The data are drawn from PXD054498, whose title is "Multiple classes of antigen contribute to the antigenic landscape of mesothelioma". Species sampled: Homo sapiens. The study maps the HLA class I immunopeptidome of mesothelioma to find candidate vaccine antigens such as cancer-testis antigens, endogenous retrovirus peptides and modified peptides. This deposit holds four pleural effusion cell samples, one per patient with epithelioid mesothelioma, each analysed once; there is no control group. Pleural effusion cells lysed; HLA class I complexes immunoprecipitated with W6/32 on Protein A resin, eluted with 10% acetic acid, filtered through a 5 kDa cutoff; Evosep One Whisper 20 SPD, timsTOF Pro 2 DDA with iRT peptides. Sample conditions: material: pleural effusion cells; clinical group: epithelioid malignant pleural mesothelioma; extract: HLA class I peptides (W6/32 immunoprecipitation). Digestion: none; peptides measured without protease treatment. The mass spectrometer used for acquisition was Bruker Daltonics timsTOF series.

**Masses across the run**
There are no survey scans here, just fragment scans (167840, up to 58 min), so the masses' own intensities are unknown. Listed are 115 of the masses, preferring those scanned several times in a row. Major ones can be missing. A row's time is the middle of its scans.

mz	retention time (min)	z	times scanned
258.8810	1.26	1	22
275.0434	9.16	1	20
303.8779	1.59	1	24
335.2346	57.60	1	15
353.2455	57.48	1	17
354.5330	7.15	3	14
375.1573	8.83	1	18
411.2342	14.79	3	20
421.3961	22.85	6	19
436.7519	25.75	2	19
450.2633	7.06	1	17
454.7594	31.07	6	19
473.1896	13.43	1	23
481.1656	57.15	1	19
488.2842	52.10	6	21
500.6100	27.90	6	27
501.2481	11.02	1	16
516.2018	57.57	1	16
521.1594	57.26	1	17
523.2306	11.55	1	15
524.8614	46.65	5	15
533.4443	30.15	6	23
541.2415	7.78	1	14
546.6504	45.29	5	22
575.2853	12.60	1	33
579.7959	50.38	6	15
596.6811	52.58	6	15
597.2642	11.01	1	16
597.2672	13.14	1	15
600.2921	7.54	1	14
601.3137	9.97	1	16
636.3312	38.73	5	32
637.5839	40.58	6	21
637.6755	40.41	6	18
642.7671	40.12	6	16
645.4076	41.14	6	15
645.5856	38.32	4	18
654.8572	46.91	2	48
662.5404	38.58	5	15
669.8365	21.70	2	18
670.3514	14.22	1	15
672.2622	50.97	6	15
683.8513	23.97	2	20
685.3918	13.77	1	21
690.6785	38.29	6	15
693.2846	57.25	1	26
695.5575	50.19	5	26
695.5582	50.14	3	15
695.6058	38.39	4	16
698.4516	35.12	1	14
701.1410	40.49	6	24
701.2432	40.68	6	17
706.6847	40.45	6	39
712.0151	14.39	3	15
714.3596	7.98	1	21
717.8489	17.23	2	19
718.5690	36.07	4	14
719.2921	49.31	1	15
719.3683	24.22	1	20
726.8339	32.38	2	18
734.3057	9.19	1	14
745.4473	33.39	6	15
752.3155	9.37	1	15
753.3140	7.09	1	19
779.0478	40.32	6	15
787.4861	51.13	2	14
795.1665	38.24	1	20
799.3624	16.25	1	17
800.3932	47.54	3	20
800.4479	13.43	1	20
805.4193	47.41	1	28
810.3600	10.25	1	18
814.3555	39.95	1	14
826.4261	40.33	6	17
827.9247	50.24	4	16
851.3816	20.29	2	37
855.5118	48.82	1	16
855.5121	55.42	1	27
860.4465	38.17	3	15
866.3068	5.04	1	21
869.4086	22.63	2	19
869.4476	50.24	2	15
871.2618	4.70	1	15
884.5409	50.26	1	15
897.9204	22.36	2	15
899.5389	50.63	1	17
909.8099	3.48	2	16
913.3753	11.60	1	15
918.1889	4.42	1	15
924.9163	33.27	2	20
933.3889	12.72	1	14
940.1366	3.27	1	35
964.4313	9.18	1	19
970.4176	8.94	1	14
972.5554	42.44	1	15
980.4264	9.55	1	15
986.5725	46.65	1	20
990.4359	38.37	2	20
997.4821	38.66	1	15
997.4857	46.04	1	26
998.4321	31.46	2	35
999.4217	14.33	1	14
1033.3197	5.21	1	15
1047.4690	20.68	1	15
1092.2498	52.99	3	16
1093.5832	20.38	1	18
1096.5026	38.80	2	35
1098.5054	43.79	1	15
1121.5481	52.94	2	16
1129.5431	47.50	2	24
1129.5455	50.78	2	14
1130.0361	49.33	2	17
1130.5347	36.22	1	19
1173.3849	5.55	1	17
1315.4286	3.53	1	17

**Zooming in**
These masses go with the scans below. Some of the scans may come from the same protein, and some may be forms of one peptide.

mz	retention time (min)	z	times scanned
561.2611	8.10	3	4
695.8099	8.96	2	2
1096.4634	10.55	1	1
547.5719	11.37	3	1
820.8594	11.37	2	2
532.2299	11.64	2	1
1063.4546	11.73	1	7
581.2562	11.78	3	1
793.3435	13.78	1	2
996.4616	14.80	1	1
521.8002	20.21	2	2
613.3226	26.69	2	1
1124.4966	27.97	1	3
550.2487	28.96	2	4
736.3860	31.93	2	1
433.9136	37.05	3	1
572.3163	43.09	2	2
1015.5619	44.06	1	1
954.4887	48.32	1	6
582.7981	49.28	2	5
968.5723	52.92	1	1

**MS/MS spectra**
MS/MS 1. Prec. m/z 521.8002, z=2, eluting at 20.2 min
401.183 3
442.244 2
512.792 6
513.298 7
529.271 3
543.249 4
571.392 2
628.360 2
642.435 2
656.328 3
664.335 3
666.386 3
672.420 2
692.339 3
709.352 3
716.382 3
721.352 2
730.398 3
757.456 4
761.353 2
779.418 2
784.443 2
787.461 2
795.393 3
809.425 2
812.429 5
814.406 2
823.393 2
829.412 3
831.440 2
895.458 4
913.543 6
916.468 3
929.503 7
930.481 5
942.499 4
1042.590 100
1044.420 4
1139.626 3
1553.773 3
Leading candidate: ERDAAIRVL
Match confidence: 99%
From: Spatacsin (SPG11, Q96JI7)
Fragment assignments:
* 401.183 = b3
* 512.792 = precursor-H2O^2+
* 513.298 = precursor-NH3^2+
* 543.249 = b5
* 571.392 = y5
* 642.435 = y6
* 656.328 = b6
* 757.456 = y7
* 784.443 = a7
* 795.393 = b7-NH3
* 812.429 = b7
* 913.543 = y8
* 1042.590 = precursor

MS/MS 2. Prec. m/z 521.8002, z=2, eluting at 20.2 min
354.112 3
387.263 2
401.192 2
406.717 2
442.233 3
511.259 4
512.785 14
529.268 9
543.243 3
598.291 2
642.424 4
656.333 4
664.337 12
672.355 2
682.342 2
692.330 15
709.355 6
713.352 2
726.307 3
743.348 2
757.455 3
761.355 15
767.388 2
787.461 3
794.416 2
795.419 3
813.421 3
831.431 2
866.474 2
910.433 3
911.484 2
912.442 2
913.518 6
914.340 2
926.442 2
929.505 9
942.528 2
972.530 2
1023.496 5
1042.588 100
The same precursor as scan 1 and at about the same time. The peaks in common include scan 1's b3, b5, b6, y6 and y7.
Leading candidate: ERDAAIRVL
Match confidence: 99%
From: Spatacsin (SPG11, Q96JI7)
Fragment assignments:
* 387.263 = y3
* 401.192 = b3
* 406.717 = b7^2+
* 512.785 = precursor-H2O^2+
* 543.243 = b5
* 642.424 = y6
* 656.333 = b6
* 757.455 = y7
* 794.416 = b7-H2O
* 795.419 = b7-NH3
* 911.484 = b8
* 913.518 = y8
* 1042.588 = precursor

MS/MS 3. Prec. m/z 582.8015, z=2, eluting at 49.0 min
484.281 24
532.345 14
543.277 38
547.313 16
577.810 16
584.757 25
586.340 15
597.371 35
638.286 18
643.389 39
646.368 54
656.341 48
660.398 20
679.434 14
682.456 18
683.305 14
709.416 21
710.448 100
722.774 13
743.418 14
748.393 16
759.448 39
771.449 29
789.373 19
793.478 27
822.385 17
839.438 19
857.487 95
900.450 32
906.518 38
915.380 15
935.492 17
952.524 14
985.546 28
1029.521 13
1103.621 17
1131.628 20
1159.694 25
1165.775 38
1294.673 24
Leading candidate: EEFLNRLMI
Match confidence: 90%
From: Spatacsin (SPG11, Q96JI7)
Fragment assignments:
* 646.368 = y5
* 759.448 = y6
* 789.373 = b6
* 906.518 = y7

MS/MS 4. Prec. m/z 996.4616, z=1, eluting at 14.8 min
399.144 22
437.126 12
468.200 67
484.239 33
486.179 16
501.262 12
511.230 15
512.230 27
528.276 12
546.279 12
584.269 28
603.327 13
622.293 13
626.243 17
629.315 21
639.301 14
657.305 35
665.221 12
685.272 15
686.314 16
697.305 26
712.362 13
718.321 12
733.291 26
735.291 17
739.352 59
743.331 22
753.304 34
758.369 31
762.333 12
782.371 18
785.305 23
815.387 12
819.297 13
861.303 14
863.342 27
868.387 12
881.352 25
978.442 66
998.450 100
Leading candidate: QETGIQTGY
Match confidence: 95%
From: Pyruvate dehydrogenase phosphatase regulatory subunit, mitochondrial (PDPR, Q8NCN5)
Fragment assignments:
* 399.144 = b4-NH3
* 468.200 = y4
* 511.230 = b5-H2O
* 512.230 = b5-NH3
* 629.315 = a6
* 639.301 = b6-H2O
* 657.305 = b6
* 739.352 = y7
* 758.369 = b7
* 815.387 = b8
* 868.387 = y8
* 978.442 = precursor-H2O

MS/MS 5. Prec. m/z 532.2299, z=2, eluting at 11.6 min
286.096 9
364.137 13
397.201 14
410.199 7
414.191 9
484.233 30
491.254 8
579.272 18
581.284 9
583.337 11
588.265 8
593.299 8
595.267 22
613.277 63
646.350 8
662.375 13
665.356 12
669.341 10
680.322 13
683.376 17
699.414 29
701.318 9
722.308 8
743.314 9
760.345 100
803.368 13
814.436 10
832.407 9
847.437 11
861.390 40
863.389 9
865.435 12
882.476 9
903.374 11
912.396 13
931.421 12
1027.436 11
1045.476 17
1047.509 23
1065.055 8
Leading candidate: DSTFESKSY
Match confidence: 99%
From: Fibrinogen alpha chain (FGA, P02671)
Fragment assignments:
* 286.096 = b3-H2O
* 397.201 = y3
* 484.233 = y4
* 595.267 = y5-H2O
* 613.277 = y5
* 743.314 = y6-NH3
* 760.345 = y6
* 861.390 = y7

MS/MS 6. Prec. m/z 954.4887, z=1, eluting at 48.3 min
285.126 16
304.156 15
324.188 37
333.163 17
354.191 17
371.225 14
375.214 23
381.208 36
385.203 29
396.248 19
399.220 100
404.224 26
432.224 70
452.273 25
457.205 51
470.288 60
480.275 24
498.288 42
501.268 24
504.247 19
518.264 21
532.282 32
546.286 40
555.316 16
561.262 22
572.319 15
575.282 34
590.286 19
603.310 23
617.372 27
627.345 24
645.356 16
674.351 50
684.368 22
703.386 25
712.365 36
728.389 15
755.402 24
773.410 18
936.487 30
Leading candidate: ELVGVFGAY
Match confidence: 99%
From: Protein CEBPZOS (CEBPZOS, A8MTT3)
Fragment assignments:
* 371.225 = a4
* 381.208 = b4-H2O
* 399.220 = b4
* 457.205 = y4
* 470.288 = a5
* 480.275 = b5-H2O
* 498.288 = b5
* 627.345 = b6-H2O
* 645.356 = b6
* 684.368 = b7-H2O
* 712.365 = y7
* 755.402 = b8-H2O
* 773.410 = b8

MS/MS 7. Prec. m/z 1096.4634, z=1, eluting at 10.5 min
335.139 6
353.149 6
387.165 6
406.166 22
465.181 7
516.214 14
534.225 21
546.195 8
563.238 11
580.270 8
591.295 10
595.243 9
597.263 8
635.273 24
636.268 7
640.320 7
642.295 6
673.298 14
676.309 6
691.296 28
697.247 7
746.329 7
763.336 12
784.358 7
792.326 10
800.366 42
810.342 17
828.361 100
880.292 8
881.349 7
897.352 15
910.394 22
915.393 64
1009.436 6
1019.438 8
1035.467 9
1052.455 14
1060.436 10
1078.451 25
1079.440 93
Leading candidate: GEFQTQHSY
Match confidence: 99%
From: Spatacsin (SPG11, Q96JI7)
Fragment assignments:
* 335.139 = int. QHS-H2O
* 353.149 = int. QHS
* 406.166 = y3
* 516.214 = y4-H2O
* 534.225 = y4
* 563.238 = b5
* 635.273 = y5
* 636.268 = y5 13C
* 673.298 = b6-H2O
* 691.296 = b6
* 763.336 = y6
* 800.366 = a7
* 810.342 = b7-H2O
* 828.361 = b7
* 910.394 = y7
* 915.393 = b8
* 1078.451 = precursor-H2O
* 1079.440 = precursor-NH3

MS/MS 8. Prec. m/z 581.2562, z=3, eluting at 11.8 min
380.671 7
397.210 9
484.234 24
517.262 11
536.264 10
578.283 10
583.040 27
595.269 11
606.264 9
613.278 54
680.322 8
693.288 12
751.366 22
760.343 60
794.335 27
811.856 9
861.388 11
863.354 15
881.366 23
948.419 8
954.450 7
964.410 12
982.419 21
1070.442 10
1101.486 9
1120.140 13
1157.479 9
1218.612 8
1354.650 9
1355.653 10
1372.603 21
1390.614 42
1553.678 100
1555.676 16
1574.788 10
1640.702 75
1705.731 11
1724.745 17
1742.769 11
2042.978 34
Compared with scan 5, the neutral mass is about 678.30 Da heavier. The peaks in common include scan 5's y3, y4, y5, y6 and y7.
Leading candidate: TSYNRGDSTFESKSY
Match confidence: 99%
From: Fibrinogen alpha chain (FGA, P02671)
Fragment assignments:
* 380.671 = y6^2+
* 397.210 = y3
* 484.234 = y4
* 595.269 = y5-H2O
* 613.278 = y5
* 760.343 = y6
* 794.335 = b7
* 811.856 = y14-H2O^2+
* 861.388 = y7
* 863.354 = b8-H2O
* 881.366 = b8
* 948.419 = y8
* 964.410 = b9-H2O
* 982.419 = b9
* 1372.603 = y12-H2O
* 1390.614 = y12
* 1553.678 = y13
* 1640.702 = y14

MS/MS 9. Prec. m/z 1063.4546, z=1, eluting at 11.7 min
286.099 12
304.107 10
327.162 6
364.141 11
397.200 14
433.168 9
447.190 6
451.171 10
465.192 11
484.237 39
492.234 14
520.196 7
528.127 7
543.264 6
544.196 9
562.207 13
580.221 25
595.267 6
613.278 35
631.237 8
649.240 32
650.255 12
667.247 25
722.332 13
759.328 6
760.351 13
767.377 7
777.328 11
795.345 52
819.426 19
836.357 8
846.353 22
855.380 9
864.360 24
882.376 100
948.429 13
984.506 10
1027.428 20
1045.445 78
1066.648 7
The same neutral mass as scan 5, in a different charge state and at about the same time. Shared peaks include that scan's y3, y4, y5 and y6.
Leading candidate: DSTFESKSY
Match confidence: 99%
From: Fibrinogen alpha chain (FGA, P02671)
Fragment assignments:
* 304.107 = b3
* 364.141 = int. FES
* 397.200 = y3
* 433.168 = b4-H2O
* 451.171 = b4
* 465.192 = int. STFE
* 484.237 = y4
* 492.234 = int. FESK
* 562.207 = b5-H2O
* 580.221 = b5
* 595.267 = y5-H2O
* 613.278 = y5
* 649.240 = b6-H2O
* 667.247 = b6
* 760.351 = y6
* 777.328 = b7-H2O
* 795.345 = b7
* 864.360 = b8-H2O
* 882.376 = b8
* 948.429 = y8
* 1045.445 = precursor-H2O

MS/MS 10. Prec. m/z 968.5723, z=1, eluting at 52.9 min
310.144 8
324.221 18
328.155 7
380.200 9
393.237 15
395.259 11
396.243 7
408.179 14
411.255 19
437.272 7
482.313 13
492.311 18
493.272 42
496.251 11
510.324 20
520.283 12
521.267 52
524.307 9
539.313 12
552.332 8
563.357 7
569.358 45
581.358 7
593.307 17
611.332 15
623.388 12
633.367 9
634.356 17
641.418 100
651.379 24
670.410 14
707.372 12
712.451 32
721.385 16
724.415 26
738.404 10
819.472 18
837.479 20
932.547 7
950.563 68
Leading candidate: QQAPILSVL
Match confidence: 99%
From: Spatacsin (SPG11, Q96JI7)
Fragment assignments:
* 324.221 = int. PIL
* 328.155 = b3
* 395.259 = int. APIL
* 408.179 = b4-NH3
* 411.255 = int. PILS
* 510.324 = int. PILSV
* 520.283 = b5-H2O
* 521.267 = b5-NH3
* 623.388 = y6-H2O
* 633.367 = b6-H2O
* 634.356 = b6-NH3
* 641.418 = y6
* 651.379 = b6
* 712.451 = y7
* 721.385 = b7-NH3
* 738.404 = b7
* 819.472 = b8-H2O
* 837.479 = b8
* 950.563 = precursor-H2O

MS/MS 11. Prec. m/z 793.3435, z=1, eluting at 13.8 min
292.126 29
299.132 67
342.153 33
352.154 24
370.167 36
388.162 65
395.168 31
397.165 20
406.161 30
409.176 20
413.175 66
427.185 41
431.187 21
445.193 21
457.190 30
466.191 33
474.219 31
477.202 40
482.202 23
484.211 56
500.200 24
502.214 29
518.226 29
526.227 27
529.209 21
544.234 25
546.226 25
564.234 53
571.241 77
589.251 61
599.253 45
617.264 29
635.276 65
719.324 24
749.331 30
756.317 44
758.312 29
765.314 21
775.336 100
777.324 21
Leading candidate: SAASAGGSW
Match confidence: 99%
From: Spatacsin (SPG11, Q96JI7)
Fragment assignments:
* 292.126 = y2
* 299.132 = b4-H2O
* 370.167 = b5-H2O
* 388.162 = y4-H2O
* 406.161 = y4
* 427.185 = b6-H2O
* 445.193 = b6
* 474.219 = a7
* 477.202 = y5
* 484.211 = b7-H2O
* 502.214 = b7
* 546.226 = y6-H2O
* 564.234 = y6
* 571.241 = b8-H2O
* 589.251 = b8
* 617.264 = y7-H2O
* 635.276 = y7
* 775.336 = precursor-H2O

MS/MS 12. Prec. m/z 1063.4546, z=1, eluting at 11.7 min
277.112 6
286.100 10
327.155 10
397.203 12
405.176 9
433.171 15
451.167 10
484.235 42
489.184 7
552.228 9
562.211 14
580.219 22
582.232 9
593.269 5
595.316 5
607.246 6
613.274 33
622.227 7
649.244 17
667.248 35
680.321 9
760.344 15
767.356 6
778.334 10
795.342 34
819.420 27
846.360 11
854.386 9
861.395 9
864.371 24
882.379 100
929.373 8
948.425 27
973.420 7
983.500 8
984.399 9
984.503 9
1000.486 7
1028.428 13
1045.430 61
The same precursor as scan 9 and at about the same time. Recurring here: scan 9's b6, b7, b8, y3, y4, y5, y6 and y8.
Leading candidate: DSTFESKSY
Match confidence: 99%
From: Fibrinogen alpha chain (FGA, P02671)
Fragment assignments:
* 277.112 = int. FE
* 397.203 = y3
* 433.171 = b4-H2O
* 484.235 = y4
* 552.228 = a5
* 562.211 = b5-H2O
* 580.219 = b5
* 613.274 = y5
* 649.244 = b6-H2O
* 667.248 = b6
* 760.344 = y6
* 767.356 = a7
* 795.342 = b7
* 854.386 = a8
* 861.395 = y7
* 864.371 = b8-H2O
* 882.379 = b8
* 948.425 = y8
* 1045.430 = precursor-H2O

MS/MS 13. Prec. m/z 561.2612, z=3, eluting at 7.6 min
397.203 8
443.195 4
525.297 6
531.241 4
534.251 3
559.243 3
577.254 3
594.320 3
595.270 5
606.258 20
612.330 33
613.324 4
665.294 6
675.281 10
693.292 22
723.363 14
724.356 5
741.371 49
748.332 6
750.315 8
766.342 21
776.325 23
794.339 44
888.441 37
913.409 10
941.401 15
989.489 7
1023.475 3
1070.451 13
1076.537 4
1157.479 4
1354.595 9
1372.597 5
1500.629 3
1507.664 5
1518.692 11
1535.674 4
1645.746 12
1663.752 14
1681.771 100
Leading candidate: YNRGDSTFESKSYK
Match confidence: 99%
From: Fibrinogen alpha chain (FGA, P02671)
Fragment assignments:
* 397.203 = y3
* 443.195 = int. NRGD
* 525.297 = y4
* 594.320 = y5-H2O
* 606.258 = b5
* 612.330 = y5
* 613.324 = y5 13C
* 665.294 = a6
* 675.281 = b6-H2O
* 693.292 = b6
* 723.363 = y6-H2O
* 724.356 = y6-NH3
* 741.371 = y6
* 766.342 = a7
* 776.325 = b7-H2O
* 794.339 = b7
* 888.441 = y7
* 913.409 = a8
* 941.401 = b8
* 989.489 = y8
* 1070.451 = b9
* 1076.537 = y9
* 1157.479 = b10
* 1354.595 = b12-H2O
* 1372.597 = b12
* 1507.664 = a13
* 1518.692 = y13
* 1535.674 = b13
* 1681.771 = precursor

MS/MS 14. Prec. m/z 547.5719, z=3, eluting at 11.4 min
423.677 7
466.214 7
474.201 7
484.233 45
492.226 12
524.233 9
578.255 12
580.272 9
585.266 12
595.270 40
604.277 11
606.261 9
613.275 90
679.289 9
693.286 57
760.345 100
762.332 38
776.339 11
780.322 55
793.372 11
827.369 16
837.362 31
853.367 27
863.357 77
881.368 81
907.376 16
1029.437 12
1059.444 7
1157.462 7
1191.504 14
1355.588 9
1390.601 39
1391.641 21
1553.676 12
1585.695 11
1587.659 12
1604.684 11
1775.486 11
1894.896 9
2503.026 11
Relative to scan 8, this peptide measures about 101.05 Da lighter. Shared peaks include that scan's y4, y5, y6, y12 and y13. Shifted by that mass: that scan's b7 to 693.286 (b6 here), b8 to 780.322 (b7 here), b9 to 881.368 (b8 here).
Leading candidate: SYNRGDSTFESKSY
Match confidence: 99%
From: Fibrinogen alpha chain (FGA, P02671)
Fragment assignments:
* 466.214 = y4-H2O
* 484.233 = y4
* 578.255 = b5
* 595.270 = y5-H2O
* 613.275 = y5
* 693.286 = b6
* 760.345 = y6
* 780.322 = b7
* 853.367 = a8
* 863.357 = b8-H2O
* 881.368 = b8
* 1157.462 = b10
* 1355.588 = b12-NH3
* 1390.601 = y12
* 1553.676 = y13

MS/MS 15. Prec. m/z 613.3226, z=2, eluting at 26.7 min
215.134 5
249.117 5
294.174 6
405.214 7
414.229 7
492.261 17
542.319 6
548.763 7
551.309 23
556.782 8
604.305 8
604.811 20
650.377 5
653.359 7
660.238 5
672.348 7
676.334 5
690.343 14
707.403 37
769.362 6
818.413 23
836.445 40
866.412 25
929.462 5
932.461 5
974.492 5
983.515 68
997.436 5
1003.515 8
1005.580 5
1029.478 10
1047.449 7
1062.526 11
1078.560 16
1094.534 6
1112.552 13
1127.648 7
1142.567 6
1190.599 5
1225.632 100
Leading candidate: LEFEGVKEKF
Match confidence: 99%
From: V-type proton ATPase catalytic subunit A (ATP6V1A, P38606)
Fragment assignments:
* 215.134 = a2
* 294.174 = y2
* 405.214 = y3-H2O
* 414.229 = int. EGVK
* 492.261 = y8^2+
* 551.309 = y4
* 556.782 = y9^2+
* 604.305 = precursor-H2O^2+
* 604.811 = precursor-NH3^2+
* 650.377 = y5
* 707.403 = y6
* 836.445 = y7
* 932.461 = b8
* 983.515 = y8
* 1094.534 = y9-H2O
* 1112.552 = y9
* 1225.632 = precursor

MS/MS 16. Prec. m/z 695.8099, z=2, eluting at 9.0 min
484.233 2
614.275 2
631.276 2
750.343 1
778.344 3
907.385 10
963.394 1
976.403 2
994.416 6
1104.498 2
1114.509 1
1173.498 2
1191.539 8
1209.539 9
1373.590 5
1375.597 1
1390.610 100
Compared with scan 14, this peptide measures about 250.09 Da lighter. Shared peaks include that scan's y4. Shifted by that mass: that scan's b8 to 631.276 (b6 here), b10 to 907.385 (b8 here).
Leading candidate: NRGDSTFESKSY
Match confidence: 90%
From: Fibrinogen alpha chain (FGA, P02671)
Fragment assignments:
* 484.233 = y4
* 631.276 = b6
* 750.343 = a7
* 778.344 = b7
* 907.385 = b8
* 976.403 = b9-H2O
* 994.416 = b9
* 1104.498 = b10-H2O
* 1191.539 = b11-H2O
* 1209.539 = b11
* 1390.610 = precursor

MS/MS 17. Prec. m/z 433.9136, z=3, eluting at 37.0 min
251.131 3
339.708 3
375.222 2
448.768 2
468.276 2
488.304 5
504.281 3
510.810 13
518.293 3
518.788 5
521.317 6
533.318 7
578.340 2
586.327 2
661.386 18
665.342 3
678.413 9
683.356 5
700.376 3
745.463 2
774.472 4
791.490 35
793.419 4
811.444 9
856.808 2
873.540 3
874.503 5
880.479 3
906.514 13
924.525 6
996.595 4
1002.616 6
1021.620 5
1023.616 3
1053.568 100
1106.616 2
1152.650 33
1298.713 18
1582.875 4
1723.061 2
Leading candidate: FVFDLPIHRR
Match confidence: 99%
From: Guanylate-binding protein 3 (GBP3, Q9H0R5)
Fragment assignments:
* 339.708 = y5^2+
* 468.276 = y3
* 518.293 = y8-H2O^2+
* 518.788 = y8-NH3^2+
* 661.386 = y5-NH3
* 678.413 = y5
* 774.472 = y6-NH3
* 791.490 = y6
* 906.514 = y7
* 1053.568 = y8
* 1152.650 = y9

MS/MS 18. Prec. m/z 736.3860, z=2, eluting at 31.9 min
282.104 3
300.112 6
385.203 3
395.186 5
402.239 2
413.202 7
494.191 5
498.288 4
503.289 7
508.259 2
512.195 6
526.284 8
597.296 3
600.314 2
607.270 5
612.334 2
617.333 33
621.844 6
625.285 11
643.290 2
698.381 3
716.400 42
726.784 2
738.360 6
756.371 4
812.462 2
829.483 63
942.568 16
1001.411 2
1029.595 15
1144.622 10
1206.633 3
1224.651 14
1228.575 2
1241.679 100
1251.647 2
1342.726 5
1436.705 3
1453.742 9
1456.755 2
Leading candidate: ETPDSILVNTNLR
Match confidence: 99%
From: Putative Polycomb group protein ASXL2 (ASXL2, Q76L83)
Fragment assignments:
* 282.104 = int. PDS-H2O
* 300.112 = int. PDS
* 402.239 = y3
* 413.202 = int. PDSI
* 503.289 = y4
* 512.195 = b5-H2O
* 526.284 = int. PDSIL
* 612.334 = y11-H2O^2+
* 617.333 = y5
* 625.285 = b6-H2O
* 643.290 = b6
* 698.381 = y6-H2O
* 716.400 = y6
* 738.360 = b7-H2O
* 756.371 = b7
* 812.462 = y7-NH3
* 829.483 = y7
* 942.568 = y8
* 1029.595 = y9
* 1144.622 = y10
* 1224.651 = y11-NH3
* 1241.679 = y11
* 1342.726 = y12

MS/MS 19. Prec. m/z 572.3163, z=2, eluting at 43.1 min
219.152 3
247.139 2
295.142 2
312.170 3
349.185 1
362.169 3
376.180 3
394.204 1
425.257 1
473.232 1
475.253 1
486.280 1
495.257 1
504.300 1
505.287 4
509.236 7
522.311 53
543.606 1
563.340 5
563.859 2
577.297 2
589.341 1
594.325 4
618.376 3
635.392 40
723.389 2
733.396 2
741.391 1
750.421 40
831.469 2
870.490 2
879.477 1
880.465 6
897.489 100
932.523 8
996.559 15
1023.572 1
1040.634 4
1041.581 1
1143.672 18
Compared with scan 17, the neutral mass is about 156.10 Da lighter. Shifted by that mass: scan 17's y3 to 312.170 (y2 here), y5 to 522.311 (y4 here), y6 to 635.392 (y5 here), y7 to 750.421 (y6 here), y9 to 996.559 (y8 here).
Leading candidate: FVFDLPIHR
Match confidence: 99%
From: Guanylate-binding protein 3 (GBP3, Q9H0R5)
Fragment assignments:
* 219.152 = a2
* 247.139 = b2
* 295.142 = y2-NH3
* 312.170 = y2
* 362.169 = int. VFD
* 376.180 = int. FDL
* 394.204 = b3
* 425.257 = y3
* 473.232 = int. FDLP
* 475.253 = int. VFDL
* 504.300 = y4-H2O
* 505.287 = y4-NH3
* 509.236 = b4
* 522.311 = y4
* 618.376 = y5-NH3
* 635.392 = y5
* 733.396 = y6-NH3
* 750.421 = y6
* 879.477 = y7-H2O
* 880.465 = y7-NH3
* 897.489 = y7
* 996.559 = y8

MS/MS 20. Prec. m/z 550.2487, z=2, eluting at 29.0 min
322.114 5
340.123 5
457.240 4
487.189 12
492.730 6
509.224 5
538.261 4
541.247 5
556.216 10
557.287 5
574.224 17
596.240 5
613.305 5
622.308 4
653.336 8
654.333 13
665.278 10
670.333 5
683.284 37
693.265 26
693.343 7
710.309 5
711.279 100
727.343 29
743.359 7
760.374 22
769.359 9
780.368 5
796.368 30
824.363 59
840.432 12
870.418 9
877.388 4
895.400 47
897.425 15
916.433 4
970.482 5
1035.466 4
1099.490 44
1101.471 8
Leading candidate: DSHFSHLAW
Match confidence: 99%
From: Thioredoxin-dependent peroxide reductase, mitochondrial (PRDX3, P30048)
Fragment assignments:
* 322.114 = b3-H2O
* 340.123 = b3
* 487.189 = b4
* 492.730 = y8^2+
* 509.224 = int. HFSH
* 541.247 = precursor-H2O^2+
* 556.216 = b5-H2O
* 574.224 = b5
* 613.305 = y5
* 683.284 = a6
* 693.265 = b6-H2O
* 711.279 = b6
* 760.374 = y6
* 796.368 = a7
* 824.363 = b7
* 877.388 = b8-H2O
* 895.400 = b8
* 897.425 = y7
* 1099.490 = precursor

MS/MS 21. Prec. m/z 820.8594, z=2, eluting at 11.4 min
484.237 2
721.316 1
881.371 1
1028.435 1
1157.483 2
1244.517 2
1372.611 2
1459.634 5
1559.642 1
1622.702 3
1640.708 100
Same neutral mass as scan 14, at another charge and at about the same time. Shared peaks include scan 14's b8, b10 and y4.
Leading candidate: SYNRGDSTFESKSY
Match confidence: 90%
From: Fibrinogen alpha chain (FGA, P02671)
Fragment assignments:
* 484.237 = y4
* 721.316 = b13-H2O^2+
* 881.371 = b8
* 1028.435 = b9
* 1157.483 = b10
* 1244.517 = b11
* 1372.611 = b12
* 1459.634 = b13
* 1640.708 = precursor

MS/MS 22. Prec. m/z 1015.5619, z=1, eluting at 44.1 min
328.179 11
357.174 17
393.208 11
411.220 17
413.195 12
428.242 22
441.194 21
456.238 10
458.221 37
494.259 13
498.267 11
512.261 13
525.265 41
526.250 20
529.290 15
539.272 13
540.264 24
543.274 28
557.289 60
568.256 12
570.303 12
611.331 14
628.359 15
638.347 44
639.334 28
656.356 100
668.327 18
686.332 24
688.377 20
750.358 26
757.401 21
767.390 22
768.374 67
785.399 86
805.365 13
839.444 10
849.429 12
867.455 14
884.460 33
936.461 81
Leading candidate: EVVTNLEVL
Match confidence: 99%
From: Spatacsin (SPG11, Q96JI7)
Fragment assignments:
* 328.179 = b3
* 357.174 = int. NLE
* 411.220 = b4-H2O
* 428.242 = int. VTNL
* 456.238 = int. NLEV
* 458.221 = int. TNLE
* 525.265 = b5-H2O
* 526.250 = b5-NH3
* 543.274 = b5
* 570.303 = y5-NH3
* 628.359 = a6
* 638.347 = b6-H2O
* 639.334 = b6-NH3
* 656.356 = b6
* 688.377 = y6
* 757.401 = a7
* 767.390 = b7-H2O
* 768.374 = b7-NH3
* 785.399 = b7
* 867.455 = b8-NH3
* 884.460 = b8

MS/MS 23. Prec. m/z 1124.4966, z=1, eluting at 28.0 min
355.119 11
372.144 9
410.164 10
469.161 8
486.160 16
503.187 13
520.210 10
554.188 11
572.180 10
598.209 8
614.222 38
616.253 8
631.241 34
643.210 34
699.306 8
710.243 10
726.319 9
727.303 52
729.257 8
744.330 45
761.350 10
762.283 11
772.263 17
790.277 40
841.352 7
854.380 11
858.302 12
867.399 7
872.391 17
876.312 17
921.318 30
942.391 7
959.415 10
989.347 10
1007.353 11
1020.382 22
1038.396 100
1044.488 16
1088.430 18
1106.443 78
Leading candidate: QENMQIQSF
Match confidence: 99%
From: Spatacsin (SPG11, Q96JI7)
Fragment assignments:
* 372.144 = b3
* 486.160 = b4-NH3
* 503.187 = b4
* 614.222 = b5-NH3
* 631.241 = b5
* 726.319 = b6-H2O
* 727.303 = b6-NH3
* 744.330 = b6
* 854.380 = b7-H2O
* 867.399 = y7
* 872.391 = b7
* 942.391 = b8-NH3
* 959.415 = b8

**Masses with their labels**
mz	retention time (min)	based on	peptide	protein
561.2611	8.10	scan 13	YNRGDSTFESKSYK	FGA
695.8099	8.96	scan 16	NRGDSTFESKSY	FGA
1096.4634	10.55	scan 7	GEFQTQHSY	SPG11
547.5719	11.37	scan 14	SYNRGDSTFESKSY	FGA
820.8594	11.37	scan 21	SYNRGDSTFESKSY	FGA
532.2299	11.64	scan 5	DSTFESKSY	FGA
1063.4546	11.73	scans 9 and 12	DSTFESKSY	FGA
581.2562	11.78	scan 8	TSYNRGDSTFESKSY	FGA
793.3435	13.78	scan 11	SAASAGGSW	SPG11
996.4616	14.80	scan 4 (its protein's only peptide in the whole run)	QETGIQTGY	PDPR (rests on one peptide)
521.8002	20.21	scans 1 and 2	ERDAAIRVL	SPG11
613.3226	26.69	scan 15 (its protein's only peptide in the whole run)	LEFEGVKEKF	ATP6V1A (rests on one peptide)
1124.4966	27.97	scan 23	QENMQIQSF	SPG11
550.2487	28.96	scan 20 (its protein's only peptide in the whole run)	DSHFSHLAW	PRDX3 (rests on one peptide)
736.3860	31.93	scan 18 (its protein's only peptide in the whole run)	ETPDSILVNTNLR	ASXL2 (rests on one peptide)
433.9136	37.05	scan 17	FVFDLPIHRR	GBP3
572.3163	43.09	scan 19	FVFDLPIHR	GBP3
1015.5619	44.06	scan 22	EVVTNLEVL	SPG11
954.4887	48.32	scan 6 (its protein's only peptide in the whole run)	ELVGVFGAY	CEBPZOS (rests on one peptide)
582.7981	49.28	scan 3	EEFLNRLMI	SPG11
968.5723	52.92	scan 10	QQAPILSVL	SPG11

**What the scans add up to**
- Scans 1, 2, 3, 7, 10, 11, 22 and 23: 7 peptides of Spatacsin (SPG11, Q96JI7). These scans cover residues 9-17, 180-188, 499-507, 805-813, 901-909, 1465-1473 and 1972-1980 of its 2443 residues.
- Scans 5, 8, 9, 12, 13, 14, 16 and 21: 5 peptides of Fibrinogen alpha chain (FGA, P02671). These scans cover residues 587-602 of its 866 residues.
- Scans 17 and 19: 2 peptides of Guanylate-binding protein 3 (GBP3, Q9H0R5). These scans cover residues 234-243 of its 595 residues.